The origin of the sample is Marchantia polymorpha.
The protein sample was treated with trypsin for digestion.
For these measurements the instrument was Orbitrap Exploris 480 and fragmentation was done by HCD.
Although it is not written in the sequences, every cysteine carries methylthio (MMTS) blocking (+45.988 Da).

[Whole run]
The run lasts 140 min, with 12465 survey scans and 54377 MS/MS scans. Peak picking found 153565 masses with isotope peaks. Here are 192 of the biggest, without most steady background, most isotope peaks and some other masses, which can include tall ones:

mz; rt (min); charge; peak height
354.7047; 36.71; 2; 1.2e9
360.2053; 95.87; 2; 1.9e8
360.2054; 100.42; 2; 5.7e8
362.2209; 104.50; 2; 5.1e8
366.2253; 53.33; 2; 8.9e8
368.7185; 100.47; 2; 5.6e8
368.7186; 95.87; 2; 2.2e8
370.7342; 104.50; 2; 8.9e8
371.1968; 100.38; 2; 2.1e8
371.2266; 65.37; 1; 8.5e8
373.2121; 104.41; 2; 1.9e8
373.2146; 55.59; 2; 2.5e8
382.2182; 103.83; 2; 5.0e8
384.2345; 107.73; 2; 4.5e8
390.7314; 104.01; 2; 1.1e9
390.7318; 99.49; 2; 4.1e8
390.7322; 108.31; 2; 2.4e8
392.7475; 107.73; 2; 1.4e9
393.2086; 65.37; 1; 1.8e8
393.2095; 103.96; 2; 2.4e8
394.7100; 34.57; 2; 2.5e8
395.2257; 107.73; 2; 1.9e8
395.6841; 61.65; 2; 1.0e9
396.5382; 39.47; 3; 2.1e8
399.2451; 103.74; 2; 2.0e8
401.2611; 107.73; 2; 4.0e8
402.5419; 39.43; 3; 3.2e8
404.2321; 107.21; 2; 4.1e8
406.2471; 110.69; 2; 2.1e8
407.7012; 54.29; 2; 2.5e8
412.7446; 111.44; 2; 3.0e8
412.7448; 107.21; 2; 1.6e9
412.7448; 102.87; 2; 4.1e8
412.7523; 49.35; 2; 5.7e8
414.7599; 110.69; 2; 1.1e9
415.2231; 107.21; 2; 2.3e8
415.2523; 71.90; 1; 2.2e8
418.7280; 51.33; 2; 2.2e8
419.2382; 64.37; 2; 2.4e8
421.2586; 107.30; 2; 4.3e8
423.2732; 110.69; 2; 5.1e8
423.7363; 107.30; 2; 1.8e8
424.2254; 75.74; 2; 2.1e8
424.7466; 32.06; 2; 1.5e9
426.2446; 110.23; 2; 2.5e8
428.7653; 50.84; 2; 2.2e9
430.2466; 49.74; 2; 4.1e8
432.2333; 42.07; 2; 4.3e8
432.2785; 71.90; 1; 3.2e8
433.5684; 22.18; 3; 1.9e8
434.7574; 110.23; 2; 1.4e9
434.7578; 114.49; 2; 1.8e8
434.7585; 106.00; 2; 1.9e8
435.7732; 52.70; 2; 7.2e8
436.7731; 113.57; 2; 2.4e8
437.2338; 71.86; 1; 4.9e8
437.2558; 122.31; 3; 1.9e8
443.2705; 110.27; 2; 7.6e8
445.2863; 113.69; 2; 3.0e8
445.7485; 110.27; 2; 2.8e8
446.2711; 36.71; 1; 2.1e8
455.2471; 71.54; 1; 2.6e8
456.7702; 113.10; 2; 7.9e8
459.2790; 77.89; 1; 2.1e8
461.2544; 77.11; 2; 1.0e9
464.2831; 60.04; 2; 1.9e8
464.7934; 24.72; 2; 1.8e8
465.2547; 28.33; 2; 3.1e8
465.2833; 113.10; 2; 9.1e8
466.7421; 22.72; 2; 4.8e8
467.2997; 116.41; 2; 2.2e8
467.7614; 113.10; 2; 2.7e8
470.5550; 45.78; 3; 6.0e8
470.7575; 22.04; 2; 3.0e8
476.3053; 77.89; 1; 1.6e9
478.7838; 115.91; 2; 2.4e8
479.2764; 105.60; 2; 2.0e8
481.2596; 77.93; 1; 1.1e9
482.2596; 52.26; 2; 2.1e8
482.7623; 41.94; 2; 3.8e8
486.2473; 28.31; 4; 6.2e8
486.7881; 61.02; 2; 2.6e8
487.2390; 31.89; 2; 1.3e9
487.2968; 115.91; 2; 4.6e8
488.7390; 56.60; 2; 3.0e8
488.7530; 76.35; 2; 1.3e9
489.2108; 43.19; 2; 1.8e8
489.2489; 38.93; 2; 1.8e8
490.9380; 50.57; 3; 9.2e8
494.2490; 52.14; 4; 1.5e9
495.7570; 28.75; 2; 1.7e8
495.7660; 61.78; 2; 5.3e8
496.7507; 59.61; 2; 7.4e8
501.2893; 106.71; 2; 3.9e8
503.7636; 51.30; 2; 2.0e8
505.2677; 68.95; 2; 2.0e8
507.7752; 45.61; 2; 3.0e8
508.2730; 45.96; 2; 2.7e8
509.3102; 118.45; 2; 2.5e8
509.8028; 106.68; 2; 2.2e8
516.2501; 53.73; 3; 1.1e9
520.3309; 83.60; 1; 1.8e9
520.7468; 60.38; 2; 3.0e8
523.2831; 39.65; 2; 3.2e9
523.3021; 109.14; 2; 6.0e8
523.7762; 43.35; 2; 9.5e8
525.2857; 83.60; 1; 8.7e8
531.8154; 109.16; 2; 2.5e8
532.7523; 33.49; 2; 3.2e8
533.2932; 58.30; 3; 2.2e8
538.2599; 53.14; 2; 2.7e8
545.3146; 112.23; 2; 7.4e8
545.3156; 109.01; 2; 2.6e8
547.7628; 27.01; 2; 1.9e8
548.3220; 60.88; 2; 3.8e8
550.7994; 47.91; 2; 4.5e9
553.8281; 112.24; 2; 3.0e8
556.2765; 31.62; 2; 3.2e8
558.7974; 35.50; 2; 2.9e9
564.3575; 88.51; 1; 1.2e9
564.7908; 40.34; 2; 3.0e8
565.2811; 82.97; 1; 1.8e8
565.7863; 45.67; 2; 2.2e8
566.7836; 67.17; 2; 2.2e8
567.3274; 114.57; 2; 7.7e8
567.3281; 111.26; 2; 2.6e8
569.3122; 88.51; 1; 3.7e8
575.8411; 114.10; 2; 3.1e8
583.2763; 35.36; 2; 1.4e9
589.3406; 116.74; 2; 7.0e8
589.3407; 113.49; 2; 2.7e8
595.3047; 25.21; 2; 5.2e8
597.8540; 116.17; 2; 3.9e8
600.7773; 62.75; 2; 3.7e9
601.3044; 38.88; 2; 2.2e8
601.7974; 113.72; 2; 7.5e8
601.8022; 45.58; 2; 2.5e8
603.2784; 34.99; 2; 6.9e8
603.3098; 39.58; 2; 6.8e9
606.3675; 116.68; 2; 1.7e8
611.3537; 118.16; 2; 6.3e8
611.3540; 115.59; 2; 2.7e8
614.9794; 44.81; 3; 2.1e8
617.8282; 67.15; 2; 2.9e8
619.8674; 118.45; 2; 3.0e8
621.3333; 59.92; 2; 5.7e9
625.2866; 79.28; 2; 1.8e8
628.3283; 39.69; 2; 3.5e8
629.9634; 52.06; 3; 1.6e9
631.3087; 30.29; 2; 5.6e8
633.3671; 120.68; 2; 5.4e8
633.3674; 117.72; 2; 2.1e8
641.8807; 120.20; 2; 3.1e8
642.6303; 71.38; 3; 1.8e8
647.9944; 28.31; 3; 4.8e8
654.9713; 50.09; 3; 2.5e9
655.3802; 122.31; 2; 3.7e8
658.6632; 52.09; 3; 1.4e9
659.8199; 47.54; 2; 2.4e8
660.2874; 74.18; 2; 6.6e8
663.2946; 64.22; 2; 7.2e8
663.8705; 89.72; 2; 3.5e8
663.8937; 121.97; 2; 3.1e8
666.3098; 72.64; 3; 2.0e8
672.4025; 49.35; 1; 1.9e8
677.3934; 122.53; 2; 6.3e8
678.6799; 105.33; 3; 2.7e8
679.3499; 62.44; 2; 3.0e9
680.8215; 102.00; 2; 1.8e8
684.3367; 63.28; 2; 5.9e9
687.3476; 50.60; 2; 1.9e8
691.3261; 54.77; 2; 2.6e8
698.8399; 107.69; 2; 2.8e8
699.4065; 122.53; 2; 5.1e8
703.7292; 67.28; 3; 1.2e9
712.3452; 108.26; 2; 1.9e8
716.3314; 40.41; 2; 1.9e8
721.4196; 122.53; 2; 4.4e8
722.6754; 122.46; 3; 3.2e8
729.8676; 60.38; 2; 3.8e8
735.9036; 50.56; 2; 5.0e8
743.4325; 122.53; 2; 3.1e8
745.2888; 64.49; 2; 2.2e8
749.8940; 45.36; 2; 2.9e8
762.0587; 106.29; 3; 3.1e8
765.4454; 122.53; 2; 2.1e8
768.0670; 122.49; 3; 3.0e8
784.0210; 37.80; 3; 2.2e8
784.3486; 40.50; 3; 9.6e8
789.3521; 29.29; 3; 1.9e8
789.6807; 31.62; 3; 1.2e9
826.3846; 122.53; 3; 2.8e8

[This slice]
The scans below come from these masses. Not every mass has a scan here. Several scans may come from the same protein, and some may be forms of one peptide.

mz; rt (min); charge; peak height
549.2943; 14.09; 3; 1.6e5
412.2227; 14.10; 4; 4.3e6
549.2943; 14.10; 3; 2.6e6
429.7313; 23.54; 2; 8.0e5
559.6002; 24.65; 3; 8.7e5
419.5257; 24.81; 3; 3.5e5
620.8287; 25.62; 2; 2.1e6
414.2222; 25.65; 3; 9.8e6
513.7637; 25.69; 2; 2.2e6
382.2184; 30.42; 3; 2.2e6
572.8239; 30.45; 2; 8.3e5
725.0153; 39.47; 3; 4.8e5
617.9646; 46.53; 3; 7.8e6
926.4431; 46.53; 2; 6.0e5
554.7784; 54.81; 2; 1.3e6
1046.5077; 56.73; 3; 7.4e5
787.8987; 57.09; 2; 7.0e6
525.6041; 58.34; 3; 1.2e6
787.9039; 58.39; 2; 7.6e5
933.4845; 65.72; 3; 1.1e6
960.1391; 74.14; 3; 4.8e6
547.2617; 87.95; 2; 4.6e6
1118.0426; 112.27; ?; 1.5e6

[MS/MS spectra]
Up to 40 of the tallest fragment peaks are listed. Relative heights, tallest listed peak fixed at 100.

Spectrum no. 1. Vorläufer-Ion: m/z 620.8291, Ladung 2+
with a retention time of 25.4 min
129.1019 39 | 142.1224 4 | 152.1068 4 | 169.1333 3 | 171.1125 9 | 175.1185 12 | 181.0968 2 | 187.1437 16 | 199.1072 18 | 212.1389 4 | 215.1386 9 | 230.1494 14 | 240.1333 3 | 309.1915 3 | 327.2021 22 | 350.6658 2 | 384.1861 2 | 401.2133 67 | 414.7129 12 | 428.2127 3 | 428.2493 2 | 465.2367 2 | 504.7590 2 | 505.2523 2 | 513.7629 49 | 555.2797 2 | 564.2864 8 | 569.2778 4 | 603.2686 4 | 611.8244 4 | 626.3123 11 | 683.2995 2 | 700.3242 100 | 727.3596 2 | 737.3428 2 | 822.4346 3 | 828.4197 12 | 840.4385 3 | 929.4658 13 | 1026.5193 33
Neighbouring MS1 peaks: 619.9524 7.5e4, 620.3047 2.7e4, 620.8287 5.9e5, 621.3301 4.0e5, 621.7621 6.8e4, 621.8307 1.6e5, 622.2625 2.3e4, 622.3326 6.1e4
Fragment assignments: y6 at 700.3242 | y3 at 401.2133 | y9++ at 513.7629 | y9 at 1026.5193 | internal PTK at 327.2021 | internal TP at 199.1072 | a2 at 187.1437 | internal TK at 230.1494 | y8 at 929.4658 | y7 at 828.4197 | y7++ at 414.7129 | y1 at 175.1185 | internal PTKPSD at 626.3123 | b2 at 215.1386 | internal TP-CO at 171.1125 | y10++ at 564.2864 | y5 at 603.2686 | p-H2O++ at 611.8244 | internal TK-H2O at 212.1389 | internal KPSD at 428.2127 | b8-H2O at 822.4346 | b8 at 840.4385 | internal PTK-H2O at 309.1915 | internal TP-H2O at 181.0968 | y6++ at 350.6658 | y8++ at 465.2367 | y6-NH3 at 683.2995 | internal TPTK at 428.2493 | y9-NH3++ at 505.2523 | y9-H2O++ at 504.7590 | y10-H2O++ at 555.2797 | y3-NH3 at 384.1861
What it could be:
* LTPTKPSDPER	confident, 99%
From: DUF4005 domain-containing protein (AXG93_1062s1190, A0A176W4N4)

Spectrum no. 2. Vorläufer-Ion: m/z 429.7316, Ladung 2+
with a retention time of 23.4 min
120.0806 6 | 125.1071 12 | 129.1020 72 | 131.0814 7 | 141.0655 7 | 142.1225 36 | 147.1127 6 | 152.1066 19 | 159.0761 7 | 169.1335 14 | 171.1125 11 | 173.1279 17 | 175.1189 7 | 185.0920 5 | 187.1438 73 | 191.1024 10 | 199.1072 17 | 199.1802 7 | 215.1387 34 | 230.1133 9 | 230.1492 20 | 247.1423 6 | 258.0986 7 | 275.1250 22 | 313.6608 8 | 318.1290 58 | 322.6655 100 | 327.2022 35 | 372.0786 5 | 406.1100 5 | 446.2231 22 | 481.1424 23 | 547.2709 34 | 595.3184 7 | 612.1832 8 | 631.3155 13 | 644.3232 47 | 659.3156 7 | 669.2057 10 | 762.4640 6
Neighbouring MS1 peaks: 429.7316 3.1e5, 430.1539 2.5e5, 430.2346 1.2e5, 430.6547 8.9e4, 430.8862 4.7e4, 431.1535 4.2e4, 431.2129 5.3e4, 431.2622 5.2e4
Compared with scan 1, the neutral mass is about 382.20 Da lighter. The peaks in common include scan 1's b2. Shifted by that mass, divided by the ion's charge: that scan's y6 to 318.1290 (y3 here), y7 to 446.2231 (y4 here), y8 to 547.2709 (y5 here), y9 to 644.3232 (y6 here), y9++ to 322.6655 (y6++ here).
Fragment assignments: y6++ at 322.6655 | a2 at 187.1438 | y3 at 318.1290 | y6 at 644.3232 | internal PTK at 327.2022 | y5 at 547.2709 | b2 at 215.1387 | y4 at 446.2231 | internal TK at 230.1492 | internal TP at 199.1072 | internal TP-CO at 171.1125 | y6-H2O++ at 313.6608 | internal PS at 185.0920
What it could be:
* LTPTKPSD	confident, 98%
From: DUF4005 domain-containing protein (AXG93_1062s1190, A0A176W4N4)

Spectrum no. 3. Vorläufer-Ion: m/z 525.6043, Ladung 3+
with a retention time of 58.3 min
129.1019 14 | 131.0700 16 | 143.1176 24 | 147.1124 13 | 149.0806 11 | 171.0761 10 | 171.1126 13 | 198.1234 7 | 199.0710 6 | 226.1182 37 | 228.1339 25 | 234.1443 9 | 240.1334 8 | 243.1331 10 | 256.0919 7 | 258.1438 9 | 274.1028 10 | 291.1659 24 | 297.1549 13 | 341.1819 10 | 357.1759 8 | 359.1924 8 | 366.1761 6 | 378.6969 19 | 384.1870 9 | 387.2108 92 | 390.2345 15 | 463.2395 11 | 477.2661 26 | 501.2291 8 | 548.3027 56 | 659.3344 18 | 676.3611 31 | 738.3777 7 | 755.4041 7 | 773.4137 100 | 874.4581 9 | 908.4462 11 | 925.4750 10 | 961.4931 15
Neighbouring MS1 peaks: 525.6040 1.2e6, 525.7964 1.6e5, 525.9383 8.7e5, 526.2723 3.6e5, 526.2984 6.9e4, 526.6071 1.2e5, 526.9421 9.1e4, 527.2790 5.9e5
Fragment assignments: y8 at 773.4137 | y8++ at 387.2108 | y6 at 548.3027 | internal PQ at 226.1182 | y7 at 676.3611 | y5 at 477.2661 | b3 at 228.1339 | y3 at 291.1659 | internal GL-CO at 143.1176 | y8-NH3++ at 378.6969 | y7-NH3 at 659.3344 | y4 at 390.2345 | y10 at 961.4931 | y1-H2O at 129.1019 | internal PQA at 297.1549 | y1 at 147.1124 | internal GL at 171.1126 | internal ESG at 274.1028 | internal LE at 243.1331 | internal PQAS at 384.1870 | y9 at 874.4581 | internal SGL at 258.1438 | y2 at 234.1443 | b4 at 357.1759 | b6 at 501.2291 | internal SGL-H2O at 240.1334 | internal GLST at 359.1924 | internal PQ-CO at 198.1234 | internal ESG-H2O at 256.0919 | y8-H2O at 755.4041
What it could be:
* GGLESGLSTPQASVGSK	confident, 99%
From: DUF4005 domain-containing protein (AXG93_1062s1190, A0A176W4N4)

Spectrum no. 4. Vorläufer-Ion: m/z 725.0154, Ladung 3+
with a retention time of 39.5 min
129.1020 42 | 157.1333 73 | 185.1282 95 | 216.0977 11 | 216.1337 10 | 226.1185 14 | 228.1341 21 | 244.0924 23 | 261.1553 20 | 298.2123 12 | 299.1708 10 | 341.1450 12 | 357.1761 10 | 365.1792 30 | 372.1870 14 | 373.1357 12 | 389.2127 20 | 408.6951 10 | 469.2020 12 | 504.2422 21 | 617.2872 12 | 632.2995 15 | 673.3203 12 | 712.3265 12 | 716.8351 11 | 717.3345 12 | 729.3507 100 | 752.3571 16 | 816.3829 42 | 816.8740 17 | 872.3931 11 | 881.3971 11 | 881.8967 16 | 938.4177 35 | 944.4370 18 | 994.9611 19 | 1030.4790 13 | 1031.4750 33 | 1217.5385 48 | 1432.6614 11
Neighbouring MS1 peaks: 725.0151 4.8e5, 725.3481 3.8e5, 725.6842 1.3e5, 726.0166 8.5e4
Fragment assignments: y6 at 729.3507 | b2 at 185.1282 | a2 at 157.1333 | y12 at 1217.5385 | y1-H2O at 129.1020 | y7 at 816.3829 | y18++ at 938.4177 | y10 at 1031.4750 | y6++ at 365.1792 | internal NE at 244.0924 | y4 at 504.2422 | internal LN at 228.1341 | y2 at 261.1553 | y3 at 389.2127 | y19++ at 994.9611 | y9 at 944.4370 | y16++ at 816.8740 | y15++ at 752.3571 | y17++ iso1 at 881.8967 | y5 at 632.2995 | y3-NH3 at 372.1870 | internal PQ at 226.1185 | y20++ at 1030.4790 | internal NEE at 373.1357 | internal PQD at 341.1450 | y6-NH3 at 712.3265 | b3 at 298.2123 | internal PQDQ at 469.2020 | y14++ iso1 at 717.3345 | y13++ at 673.3203 | y17++ at 881.3971 | y14++ at 716.8351 | y17-H2O++ at 872.3931 | y14 at 1432.6614 | internal SGA at 216.0977 | internal SK at 216.1337 | internal ALN at 299.1708 | internal LNE at 357.1761 | y7++ at 408.6951
What it could be:
* LALNEEASKGESGASPQDQNK	confident, 99%
From: DUF4005 domain-containing protein (AXG93_1062s1190, A0A176W4N4)

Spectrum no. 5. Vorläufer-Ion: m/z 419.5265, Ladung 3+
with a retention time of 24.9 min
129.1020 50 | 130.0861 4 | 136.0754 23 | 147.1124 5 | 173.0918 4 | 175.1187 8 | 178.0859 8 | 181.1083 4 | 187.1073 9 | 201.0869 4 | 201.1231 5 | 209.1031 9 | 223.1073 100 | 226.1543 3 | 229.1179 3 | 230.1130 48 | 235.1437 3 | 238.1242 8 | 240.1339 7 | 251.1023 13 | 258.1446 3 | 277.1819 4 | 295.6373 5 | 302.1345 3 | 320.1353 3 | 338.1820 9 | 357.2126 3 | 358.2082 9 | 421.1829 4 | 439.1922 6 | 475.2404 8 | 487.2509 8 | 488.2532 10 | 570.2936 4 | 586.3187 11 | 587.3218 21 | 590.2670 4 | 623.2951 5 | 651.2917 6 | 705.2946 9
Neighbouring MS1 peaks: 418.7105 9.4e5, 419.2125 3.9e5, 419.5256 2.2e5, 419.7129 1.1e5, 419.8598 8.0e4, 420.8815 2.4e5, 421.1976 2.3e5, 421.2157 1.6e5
Fragment assignments: Y immonium at 136.0754 | b2 at 209.1031 | y2 at 338.1820 | y5 at 705.2946 | y3 at 475.2404 | y1 at 175.1187 | y3++ at 238.1242 | b4 at 439.1922 | y4++ at 295.6373 | b4-H2O at 421.1829 | a2 at 181.1083 | y4 at 590.2670 | b3-H2O at 320.1353 | internal AET at 302.1345
What it could be:
* HAETLDDHYR	confident, 99%
From: diaminopimelate decarboxylase (Mp_1g04250, A0AAF6ALD7)

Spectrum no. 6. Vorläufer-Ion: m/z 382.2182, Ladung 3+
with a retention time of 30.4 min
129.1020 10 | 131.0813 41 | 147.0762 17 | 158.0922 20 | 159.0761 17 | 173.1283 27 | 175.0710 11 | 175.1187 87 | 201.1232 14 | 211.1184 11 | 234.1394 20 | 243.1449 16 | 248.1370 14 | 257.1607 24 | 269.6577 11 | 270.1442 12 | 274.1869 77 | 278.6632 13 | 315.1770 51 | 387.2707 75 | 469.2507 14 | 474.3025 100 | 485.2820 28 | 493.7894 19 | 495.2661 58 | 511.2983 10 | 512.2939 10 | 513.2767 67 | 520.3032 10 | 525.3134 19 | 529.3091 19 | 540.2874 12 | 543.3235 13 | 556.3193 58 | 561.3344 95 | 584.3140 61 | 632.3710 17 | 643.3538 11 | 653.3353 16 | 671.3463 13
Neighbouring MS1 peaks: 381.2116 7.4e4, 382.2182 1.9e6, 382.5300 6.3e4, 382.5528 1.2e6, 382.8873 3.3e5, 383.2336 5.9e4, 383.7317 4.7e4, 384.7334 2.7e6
Fragment assignments: y4 at 474.3025 | y5 at 561.3344 | y1 at 175.1187 | y2 at 274.1869 | y3 at 387.2707 | b5 at 513.2767 | b6 at 584.3140 | a6 at 556.3193 | b5-H2O at 495.2661 | b3 at 315.1770 | a2 at 131.0813 | a5 at 485.2820 | internal SL-CO at 173.1283 | y2-NH3 at 257.1607 | b3++ at 158.0922 | y10++ at 529.3091 | y9++ at 493.7894 | y6 at 632.3710 | b2 at 159.0761 | internal SS-CO at 147.0762 | b7-H2O at 653.3353 | b5-H2O++ at 248.1370 | internal SL at 201.1232 | b7 at 671.3463 | y5-H2O at 543.3235 | internal PTA at 270.1442 | a7 at 643.3538 | internal SS at 175.0710 | y10-H2O++ at 520.3032
What it could be:
* SARPTASSLVR	confident, 99%
From: DUF4005 domain-containing protein (AXG93_1062s1190, A0A176W4N4)

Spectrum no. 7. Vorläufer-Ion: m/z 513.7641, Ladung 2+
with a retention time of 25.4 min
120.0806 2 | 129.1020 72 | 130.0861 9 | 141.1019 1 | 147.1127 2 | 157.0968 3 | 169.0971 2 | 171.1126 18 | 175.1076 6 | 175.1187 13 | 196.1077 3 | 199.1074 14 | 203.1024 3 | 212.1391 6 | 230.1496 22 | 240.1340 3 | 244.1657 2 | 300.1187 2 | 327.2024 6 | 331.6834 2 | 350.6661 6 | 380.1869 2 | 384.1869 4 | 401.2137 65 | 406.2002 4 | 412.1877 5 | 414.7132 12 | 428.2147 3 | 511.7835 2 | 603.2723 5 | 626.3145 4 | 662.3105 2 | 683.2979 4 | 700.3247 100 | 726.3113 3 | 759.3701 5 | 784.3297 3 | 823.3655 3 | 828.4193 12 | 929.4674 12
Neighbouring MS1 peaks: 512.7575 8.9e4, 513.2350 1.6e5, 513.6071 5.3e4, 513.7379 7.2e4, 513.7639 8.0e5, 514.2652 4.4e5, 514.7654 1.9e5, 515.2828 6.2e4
Against scan 1, the neutral mass is about 214.13 Da lighter. The peaks in common include that scan's y1, y3, y5, y6, y6++, y7, y7++ and y8. Moved by the same mass: that scan's b8 to 626.3145 (b6 here).
Fragment assignments: y6 at 700.3247 | y3 at 401.2137 | internal TK at 230.1496 | a2 at 171.1126 | b2 at 199.1074 | y1 at 175.1187 | y7 at 828.4193 | y7++ at 414.7132 | y8 at 929.4674 | y6++ at 350.6661 | internal TK-H2O at 212.1391 | b3 at 327.2024 | y5 at 603.2723 | b6 at 626.3145 | y3-NH3 at 384.1869 | y7-NH3++ at 406.2002 | y6-NH3 at 683.2979 | internal KPSD at 428.2147 | internal PSD at 300.1187
What it could be:
* PTKPSDPER	confident, 99%
From: DUF4005 domain-containing protein (AXG93_1062s1190, A0A176W4N4)

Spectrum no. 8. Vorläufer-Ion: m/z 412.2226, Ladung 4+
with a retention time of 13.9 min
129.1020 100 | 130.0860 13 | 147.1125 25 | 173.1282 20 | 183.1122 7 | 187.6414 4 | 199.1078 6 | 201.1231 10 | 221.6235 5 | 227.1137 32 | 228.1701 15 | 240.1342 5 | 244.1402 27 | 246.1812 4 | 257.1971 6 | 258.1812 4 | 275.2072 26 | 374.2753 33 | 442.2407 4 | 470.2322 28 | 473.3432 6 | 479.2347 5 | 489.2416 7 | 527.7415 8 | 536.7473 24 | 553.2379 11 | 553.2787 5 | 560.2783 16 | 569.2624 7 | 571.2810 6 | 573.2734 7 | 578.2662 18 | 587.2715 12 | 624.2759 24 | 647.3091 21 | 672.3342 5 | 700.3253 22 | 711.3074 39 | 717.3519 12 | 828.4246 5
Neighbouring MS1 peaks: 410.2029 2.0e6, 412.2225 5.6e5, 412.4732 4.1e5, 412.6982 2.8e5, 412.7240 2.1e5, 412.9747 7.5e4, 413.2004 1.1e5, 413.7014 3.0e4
Fragment assignments: y1-H2O at 129.1020 | y3 at 374.2753 | b2-NH3 at 227.1137 | b4 at 470.2322 | b2 at 244.1402 | y2 at 275.2072 | y1 at 147.1125 | b9++ at 536.7473 | b6 at 700.3253 | internal TV-CO at 173.1282 | b10-H2O++ at 578.2662 | internal VK at 228.1701 | y1-NH3 at 130.0860 | b10++ at 587.2715 | internal TV at 201.1231 | b9-H2O++ at 527.7415 | internal TV-H2O at 183.1122 | y4 at 473.3432 | b5 at 571.2810 | y2-H2O at 257.1971 | b7 at 828.4246 | b8++ at 479.2347 | a6 at 672.3342 | y3++ at 187.6414 | a4 at 442.2407 | y2-NH3 at 258.1812
What it could be:
* SRPETEKEDTVVKK	confident, 99%
From: DUF4005 domain-containing protein (AXG93_1062s1190, A0A176W4N4)

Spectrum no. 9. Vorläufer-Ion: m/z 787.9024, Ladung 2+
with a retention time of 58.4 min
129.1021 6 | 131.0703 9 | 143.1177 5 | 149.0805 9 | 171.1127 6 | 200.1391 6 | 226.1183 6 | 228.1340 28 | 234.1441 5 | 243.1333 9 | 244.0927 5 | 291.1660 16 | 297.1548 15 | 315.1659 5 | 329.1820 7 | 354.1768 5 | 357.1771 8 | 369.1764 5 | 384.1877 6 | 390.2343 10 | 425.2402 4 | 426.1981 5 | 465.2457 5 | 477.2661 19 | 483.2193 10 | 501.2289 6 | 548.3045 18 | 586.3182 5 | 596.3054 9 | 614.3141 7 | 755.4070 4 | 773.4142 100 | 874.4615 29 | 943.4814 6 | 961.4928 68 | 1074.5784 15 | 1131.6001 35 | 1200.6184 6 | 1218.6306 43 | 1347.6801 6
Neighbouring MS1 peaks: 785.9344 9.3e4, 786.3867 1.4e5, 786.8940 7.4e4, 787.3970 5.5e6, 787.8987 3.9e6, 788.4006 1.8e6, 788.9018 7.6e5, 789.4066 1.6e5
Same neutral mass as scan 3, at another charge and at about the same time. The peaks in common include that scan's y2, y3, y4, y5, y6, y8, y9 and y10.
Fragment assignments: y8 at 773.4142 | y10 at 961.4928 | y13 at 1218.6306 | y12 at 1131.6001 | y9 at 874.4615 | b3 at 228.1340 | y5 at 477.2661 | y6 at 548.3045 | y3 at 291.1660 | y11 at 1074.5784 | internal PQA at 297.1548 | b6-H2O at 483.2193 | y4 at 390.2343 | internal LE at 243.1333 | b7-H2O at 596.3054 | b4 at 357.1771 | a4 at 329.1820 | b7 at 614.3141 | y14 at 1347.6801 | internal PQAS at 384.1877 | internal PQ at 226.1183 | internal GL at 171.1127 | y10-H2O at 943.4814 | y1-H2O at 129.1021 | b6 at 501.2289 | a3 at 200.1391 | y13-H2O at 1200.6184 | internal GL-CO at 143.1177 | a7 at 586.3182 | b5-H2O at 426.1981 | internal ASVG at 315.1659 | y2 at 234.1441 | y8-H2O at 755.4070
What it could be:
* GGLESGLSTPQASVGSK	confident, 99%
From: DUF4005 domain-containing protein (AXG93_1062s1190, A0A176W4N4)

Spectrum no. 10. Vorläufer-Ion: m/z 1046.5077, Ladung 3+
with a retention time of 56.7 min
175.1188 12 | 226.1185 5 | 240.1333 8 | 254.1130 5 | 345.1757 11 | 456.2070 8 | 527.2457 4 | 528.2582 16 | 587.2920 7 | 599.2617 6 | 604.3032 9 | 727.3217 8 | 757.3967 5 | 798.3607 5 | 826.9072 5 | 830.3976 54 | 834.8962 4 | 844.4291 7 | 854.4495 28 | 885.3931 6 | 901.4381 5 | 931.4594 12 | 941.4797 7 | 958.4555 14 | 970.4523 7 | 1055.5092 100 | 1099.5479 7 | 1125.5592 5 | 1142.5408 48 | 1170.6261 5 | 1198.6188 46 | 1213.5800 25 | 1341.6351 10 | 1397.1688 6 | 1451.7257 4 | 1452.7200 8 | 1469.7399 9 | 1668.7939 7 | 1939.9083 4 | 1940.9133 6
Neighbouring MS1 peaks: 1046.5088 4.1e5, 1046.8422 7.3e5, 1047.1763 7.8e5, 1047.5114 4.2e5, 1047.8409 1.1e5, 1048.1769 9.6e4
Fragment assignments: y10 at 1055.5092 | y7 at 830.3976 | y11 at 1142.5408 | b13 at 1198.6188 | y12 at 1213.5800 | y10++ at 528.2582 | y9 at 958.4555 | b10 at 931.4594 | y1 at 175.1188 | b4 at 345.1757 | y13 at 1341.6351 | b16 at 1469.7399 | y5 at 604.3032 | internal PTEQ at 456.2070 | b3-H2O at 240.1333 | b9 at 844.4291 | b12 at 1099.5479 | y19++ at 970.4523 | internal PPPAHS at 587.2920 | internal PSSPTE at 599.2617 | y28++ at 1397.1688 | y19 iso1 at 1940.9133 | y8 at 901.4381 | a13 at 1170.6261 | internal PGA at 226.1185 | b16-H2O at 1451.7257 | y19 at 1939.9083 | internal PTEQA at 527.2457 | y16++ at 834.8962
What it could be:
* ASVSPPPAHSPAVPSSPTEQASPGAPESVQDR	fairly confident, 90%
From: DUF4005 domain-containing protein (AXG93_1062s1190, A0A176W4N4)

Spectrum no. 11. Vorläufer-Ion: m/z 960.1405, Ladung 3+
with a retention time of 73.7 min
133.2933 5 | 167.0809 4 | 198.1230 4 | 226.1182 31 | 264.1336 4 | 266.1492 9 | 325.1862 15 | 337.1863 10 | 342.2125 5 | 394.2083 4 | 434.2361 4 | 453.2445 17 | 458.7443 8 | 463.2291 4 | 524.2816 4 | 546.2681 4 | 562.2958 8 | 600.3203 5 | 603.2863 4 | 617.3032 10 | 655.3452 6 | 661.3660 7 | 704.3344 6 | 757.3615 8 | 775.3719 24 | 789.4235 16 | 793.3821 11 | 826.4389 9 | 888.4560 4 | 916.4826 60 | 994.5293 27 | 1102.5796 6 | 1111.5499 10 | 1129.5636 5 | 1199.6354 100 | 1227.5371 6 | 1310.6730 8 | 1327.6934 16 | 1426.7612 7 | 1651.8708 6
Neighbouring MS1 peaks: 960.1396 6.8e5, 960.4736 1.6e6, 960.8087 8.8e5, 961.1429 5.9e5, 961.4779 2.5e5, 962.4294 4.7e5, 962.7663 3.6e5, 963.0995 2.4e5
Fragment assignments: y12 at 1199.6354 | y9 at 916.4826 | internal PQ at 226.1182 | y20++ at 994.5293 | internal PQVQ at 453.2445 | y13 at 1327.6934 | internal PQV at 325.1862 | b9-H3PO4 at 793.3821 | internal APPA at 337.1863 | y16++ at 826.4389 | internal APP at 266.1492 | y13-NH3 at 1310.6730 | y9++ at 458.7443 | internal PPAAPQ at 562.2958 | y14 at 1426.7612 | y6 at 661.3660 | y11 at 1102.5796 | y16 at 1651.8708 | y13-H2O++ at 655.3452 | b13 at 1227.5371 | b13-H3PO4 at 1129.5636 | y12++ at 600.3203 | y4 at 434.2361 | internal PQ-CO at 198.1230 | internal PPQA at 394.2083
What it could be:
* ATS[+79.9663]PPQASAPPAAPQVQPSVPASQVASTR	leaning, 65%
* ATSPPQAS[+79.9663]APPAAPQVQPSVPASQVASTR	doubtful, 20%
* AT[+79.9663]SPPQASAPPAAPQVQPSVPASQVASTR	doubtful, 5%
From: DUF4005 domain-containing protein (AXG93_1062s1190, A0A176W4N4)

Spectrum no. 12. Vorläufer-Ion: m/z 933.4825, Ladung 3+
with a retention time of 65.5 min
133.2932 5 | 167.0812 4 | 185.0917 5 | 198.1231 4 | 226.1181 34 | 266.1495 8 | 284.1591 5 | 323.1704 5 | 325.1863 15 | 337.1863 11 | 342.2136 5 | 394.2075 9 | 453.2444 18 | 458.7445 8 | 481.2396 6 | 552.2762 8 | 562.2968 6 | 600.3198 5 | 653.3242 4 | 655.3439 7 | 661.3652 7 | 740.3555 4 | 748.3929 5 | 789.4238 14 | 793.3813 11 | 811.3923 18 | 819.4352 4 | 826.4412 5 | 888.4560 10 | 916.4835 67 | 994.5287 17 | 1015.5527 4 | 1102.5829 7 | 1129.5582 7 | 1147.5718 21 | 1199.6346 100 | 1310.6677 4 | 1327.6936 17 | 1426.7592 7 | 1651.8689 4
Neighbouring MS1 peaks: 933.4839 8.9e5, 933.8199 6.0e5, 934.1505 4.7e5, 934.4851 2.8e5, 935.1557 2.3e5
Fragment assignments: y12 at 1199.6346 | y9 at 916.4835 | internal PQ at 226.1181 | b13 at 1147.5718 | b9 at 811.3923 | internal PQVQ at 453.2444 | y20++ at 994.5287 | y13 at 1327.6936 | internal PQV at 325.1863 | b9-H2O at 793.3813 | internal APPA at 337.1863 | internal PPQA at 394.2075 | internal APP at 266.1495 | internal PPQASA at 552.2762 | y9++ at 458.7445 | b13-H2O at 1129.5582 | y13-H2O++ at 655.3439 | y11 at 1102.5829 | y6 at 661.3652 | y14 at 1426.7592 | internal PPAAPQ at 562.2968 | internal PPQAS at 481.2396 | y16++ at 826.4412 | internal PPQ at 323.1704 | internal SP at 185.0917 | y7 at 748.3929 | y12++ at 600.3198 | internal PSV at 284.1591 | y13-NH3 at 1310.6677 | b7 at 653.3242 | y8 at 819.4352 | internal SP-H2O at 167.0812 | b8 at 740.3555 | y16 at 1651.8689 | y10 at 1015.5527 | internal PQ-CO at 198.1231
What it could be:
* ATSPPQASAPPAAPQVQPSVPASQVASTR	fairly confident, 90%
From: DUF4005 domain-containing protein (AXG93_1062s1190, A0A176W4N4)

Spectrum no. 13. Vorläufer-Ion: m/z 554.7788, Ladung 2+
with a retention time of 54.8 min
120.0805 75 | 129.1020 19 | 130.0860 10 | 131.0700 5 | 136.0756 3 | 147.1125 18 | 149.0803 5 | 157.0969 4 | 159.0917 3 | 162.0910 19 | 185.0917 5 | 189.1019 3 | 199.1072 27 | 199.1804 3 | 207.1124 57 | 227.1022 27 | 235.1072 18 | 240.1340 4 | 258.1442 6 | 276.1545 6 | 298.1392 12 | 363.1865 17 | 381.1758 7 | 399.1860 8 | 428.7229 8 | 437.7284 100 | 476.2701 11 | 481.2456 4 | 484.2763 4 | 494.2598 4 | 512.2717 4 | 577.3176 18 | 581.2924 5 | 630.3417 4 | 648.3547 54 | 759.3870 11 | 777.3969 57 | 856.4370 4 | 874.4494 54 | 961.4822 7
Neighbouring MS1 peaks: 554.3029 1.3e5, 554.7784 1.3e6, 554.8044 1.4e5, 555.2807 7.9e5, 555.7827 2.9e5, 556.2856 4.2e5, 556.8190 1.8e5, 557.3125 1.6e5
Fragment assignments: y8++ at 437.7284 | F immonium at 120.0805 | y7 at 777.3969 | a2 at 207.1124 | y6 at 648.3547 | y8 at 874.4494 | internal PE-CO at 199.1072 | internal PE at 227.1022 | y1-H2O at 129.1020 | b2 at 235.1072 | y1 at 147.1125 | y5 at 577.3176 | y3 at 363.1865 | internal PEA at 298.1392 | y7-H2O at 759.3870 | y4 at 476.2701 | y1-NH3 at 130.0860 | y8-H2O++ at 428.7229 | internal PEAT at 399.1860 | y9 at 961.4822 | y2-H2O at 258.1442 | y2 at 276.1545 | internal SP at 185.0917 | y9++ at 481.2456 | internal SP-CO at 157.0969 | y6-H2O at 630.3417 | internal PEATL at 512.2717 | y8-H2O at 856.4370
What it could be:
* FSPEATLSEK	confident, 99%
From: DUF4005 domain-containing protein (AXG93_1062s1190, A0A176W4N4)

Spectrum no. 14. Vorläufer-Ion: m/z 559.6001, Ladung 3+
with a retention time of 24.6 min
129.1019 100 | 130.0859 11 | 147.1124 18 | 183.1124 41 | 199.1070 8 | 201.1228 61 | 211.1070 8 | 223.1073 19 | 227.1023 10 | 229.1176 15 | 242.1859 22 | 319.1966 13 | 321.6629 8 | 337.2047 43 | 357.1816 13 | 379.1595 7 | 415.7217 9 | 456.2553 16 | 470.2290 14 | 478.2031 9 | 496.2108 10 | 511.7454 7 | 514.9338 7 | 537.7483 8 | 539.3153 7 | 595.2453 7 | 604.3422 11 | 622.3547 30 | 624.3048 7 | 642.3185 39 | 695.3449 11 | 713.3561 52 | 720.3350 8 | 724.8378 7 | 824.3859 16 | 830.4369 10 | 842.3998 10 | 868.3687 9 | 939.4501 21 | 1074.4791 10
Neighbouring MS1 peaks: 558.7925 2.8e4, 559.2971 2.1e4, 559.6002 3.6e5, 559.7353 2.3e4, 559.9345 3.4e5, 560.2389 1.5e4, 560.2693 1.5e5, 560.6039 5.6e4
Fragment assignments: y1-H2O at 129.1019 | a2 at 201.1228 | y7 at 713.3561 | y6 at 642.3185 | internal LK at 242.1859 | y9 at 939.4501 | y1 at 147.1124 | y4 at 456.2553 | y8-H2O at 824.3859 | b2 at 229.1176 | y9++ at 470.2290 | y7++ at 357.1816 | y3 at 319.1966 | y7-H2O at 695.3449 | y1-NH3 at 130.0859 | y8 at 842.3998 | b10-H2O at 1074.4791 | internal PE at 227.1023 | internal PE-CO at 199.1070 | b2-H2O at 211.1070 | b6-H2O at 720.3350 | b10-H2O++ at 537.7483 | y6++ at 321.6629 | b5-H2O at 539.3153 | y13++ at 724.8378 | y10-H3PO4++ at 511.7454 | y6-H2O at 624.3048 | y11-H2O++ at 595.2453
What it could be:
* EVLKST[+79.9663]PEAGEHTAK	fairly confident, 85%
* EVLKS[+79.9663]TPEAGEHTAK	doubtful, 15%
From: DUF4005 domain-containing protein (AXG93_1062s1190, A0A176W4N4)

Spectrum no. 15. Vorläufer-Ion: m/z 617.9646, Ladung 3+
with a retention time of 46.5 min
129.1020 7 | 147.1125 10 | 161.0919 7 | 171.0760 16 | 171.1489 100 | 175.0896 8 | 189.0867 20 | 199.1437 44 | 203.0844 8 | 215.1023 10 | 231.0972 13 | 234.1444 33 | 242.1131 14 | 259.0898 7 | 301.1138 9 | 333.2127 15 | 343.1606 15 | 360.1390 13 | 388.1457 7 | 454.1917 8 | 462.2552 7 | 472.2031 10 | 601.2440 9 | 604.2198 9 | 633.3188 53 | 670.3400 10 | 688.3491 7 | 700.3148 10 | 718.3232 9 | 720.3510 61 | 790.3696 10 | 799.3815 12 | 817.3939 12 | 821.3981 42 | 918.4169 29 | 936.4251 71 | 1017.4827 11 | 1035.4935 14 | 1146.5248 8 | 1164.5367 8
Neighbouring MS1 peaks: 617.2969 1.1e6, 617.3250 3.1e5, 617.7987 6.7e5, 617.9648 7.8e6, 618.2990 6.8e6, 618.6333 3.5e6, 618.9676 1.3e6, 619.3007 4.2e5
Fragment assignments: a2 at 171.1489 | y9 at 936.4251 | y7 at 720.3510 | y6 at 633.3188 | b2 at 199.1437 | y8 at 821.3981 | y2 at 234.1444 | y9-H2O at 918.4169 | internal ST at 189.0867 | internal ST-H2O at 171.0760 | y3 at 333.2127 | internal NEV at 343.1606 | y10 at 1035.4935 | internal TEE at 360.1390 | internal TE at 231.0972 | b8-H2O at 799.3815 | b8 at 817.3939 | y10-H2O at 1017.4827 | b7-H2O at 670.3400 | internal VD at 215.1023 | y1 at 147.1125 | internal GNE at 301.1138 | y11-H2O at 1146.5248 | y11 at 1164.5367 | internal SGNE at 388.1457 | y1-H2O at 129.1020 | internal EE at 259.0898 | y4 at 462.2552 | b7 at 688.3491 | internal ST-CO at 161.0919
What it could be:
* VVSTATEEVDTSGNEVSK	confident, 99%
From: DUF4005 domain-containing protein (AXG93_1062s1190, A0A176W4N4)

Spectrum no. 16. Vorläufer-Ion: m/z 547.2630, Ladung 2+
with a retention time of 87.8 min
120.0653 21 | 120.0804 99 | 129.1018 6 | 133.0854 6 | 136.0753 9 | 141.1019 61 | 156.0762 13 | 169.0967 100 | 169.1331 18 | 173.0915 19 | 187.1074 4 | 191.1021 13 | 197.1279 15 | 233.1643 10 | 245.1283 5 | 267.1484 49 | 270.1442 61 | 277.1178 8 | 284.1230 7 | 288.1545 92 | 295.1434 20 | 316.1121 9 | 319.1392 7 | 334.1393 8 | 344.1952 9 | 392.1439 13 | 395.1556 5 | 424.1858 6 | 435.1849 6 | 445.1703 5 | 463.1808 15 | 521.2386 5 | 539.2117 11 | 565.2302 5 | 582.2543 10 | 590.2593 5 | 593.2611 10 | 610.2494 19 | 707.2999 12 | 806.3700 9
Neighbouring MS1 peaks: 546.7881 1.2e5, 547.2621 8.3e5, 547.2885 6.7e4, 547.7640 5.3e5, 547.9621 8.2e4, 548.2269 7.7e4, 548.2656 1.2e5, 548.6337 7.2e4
Fragment assignments: internal AP at 169.0967 | F immonium at 120.0804 | y3 at 288.1545 | internal AP-CO at 141.1019 | y3-H2O at 270.1442 | a2 at 267.1484 | y1 at 120.0653 | b2 at 295.1434 | y2-H2O at 173.0915 | b5 at 610.2494 | internal PV-CO at 169.1331 | internal FEDA at 463.1808 | internal PV at 197.1279 | internal FED at 392.1439 | y2 at 191.1021 | b6 at 707.2999 | b4 at 539.2117 | a5 at 582.2543 | b7 at 806.3700 | internal EDA at 316.1121 | internal FE at 277.1178 | internal DAP at 284.1230 | b3 at 424.1858
What it could be:
* FFEDAPVPAT	confident, 99%
From: Ribulose bisphosphate carboxylase/oxygenase activase, chloroplastic (Mp_3g03990, A0AAF6AX84)

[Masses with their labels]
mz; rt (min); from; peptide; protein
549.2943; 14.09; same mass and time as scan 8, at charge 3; SRPETEKEDTVVKK; DUF4005 domain-containing protein (A0A176W4N4)
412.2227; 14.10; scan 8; SRPETEKEDTVVKK; DUF4005 domain-containing protein (A0A176W4N4)
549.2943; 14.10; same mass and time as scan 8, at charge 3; SRPETEKEDTVVKK; DUF4005 domain-containing protein (A0A176W4N4)
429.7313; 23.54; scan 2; LTPTKPSD; DUF4005 domain-containing protein (A0A176W4N4)
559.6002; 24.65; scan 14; EVLKST[+79.9663]PEAGEHTAK (site uncertain); DUF4005 domain-containing protein (A0A176W4N4)
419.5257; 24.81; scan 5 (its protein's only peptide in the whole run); HAETLDDHYR; diaminopimelate decarboxylase (A0AAF6ALD7) (rests on one peptide)
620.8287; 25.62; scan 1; LTPTKPSDPER; DUF4005 domain-containing protein (A0A176W4N4)
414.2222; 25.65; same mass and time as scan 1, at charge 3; LTPTKPSDPER; DUF4005 domain-containing protein (A0A176W4N4)
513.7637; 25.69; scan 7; PTKPSDPER; DUF4005 domain-containing protein (A0A176W4N4)
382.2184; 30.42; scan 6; SARPTASSLVR; DUF4005 domain-containing protein (A0A176W4N4)
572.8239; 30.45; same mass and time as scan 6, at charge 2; SARPTASSLVR; DUF4005 domain-containing protein (A0A176W4N4)
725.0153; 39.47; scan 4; LALNEEASKGESGASPQDQNK; DUF4005 domain-containing protein (A0A176W4N4)
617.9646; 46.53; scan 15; VVSTATEEVDTSGNEVSK; DUF4005 domain-containing protein (A0A176W4N4)
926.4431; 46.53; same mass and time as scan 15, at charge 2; VVSTATEEVDTSGNEVSK; DUF4005 domain-containing protein (A0A176W4N4)
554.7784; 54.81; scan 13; FSPEATLSEK; DUF4005 domain-containing protein (A0A176W4N4)
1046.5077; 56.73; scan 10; ASVSPPPAHSPAVPSSPTEQASPGAPESVQDR; DUF4005 domain-containing protein (A0A176W4N4)
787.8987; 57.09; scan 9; GGLESGLSTPQASVGSK; DUF4005 domain-containing protein (A0A176W4N4)
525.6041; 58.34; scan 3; GGLESGLSTPQASVGSK; DUF4005 domain-containing protein (A0A176W4N4)
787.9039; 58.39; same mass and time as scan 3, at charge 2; GGLESGLSTPQASVGSK; DUF4005 domain-containing protein (A0A176W4N4)
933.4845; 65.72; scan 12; ATSPPQASAPPAAPQVQPSVPASQVASTR; DUF4005 domain-containing protein (A0A176W4N4)
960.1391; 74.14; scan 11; ATS[+79.9663]PPQASAPPAAPQVQPSVPASQVASTR (site uncertain); DUF4005 domain-containing protein (A0A176W4N4)
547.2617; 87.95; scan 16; FFEDAPVPAT; Ribulose bisphosphate carboxylase/oxygenase activase, chloroplastic (A0AAF6AX84)
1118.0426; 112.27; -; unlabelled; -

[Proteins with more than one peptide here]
- Scans 1, 2, 3, 4, 6, 7, 8, 9, 10, 11, 12, 13, 14 and 15: 12 peptides of DUF4005 domain-containing protein (AXG93_1062s1190, A0A176W4N4). These scans cover residues 59-97, 292-301, 309-319, 362-376, 415-443, 499-530, 558-574, 620-633 and 649-659 of its 901 residues.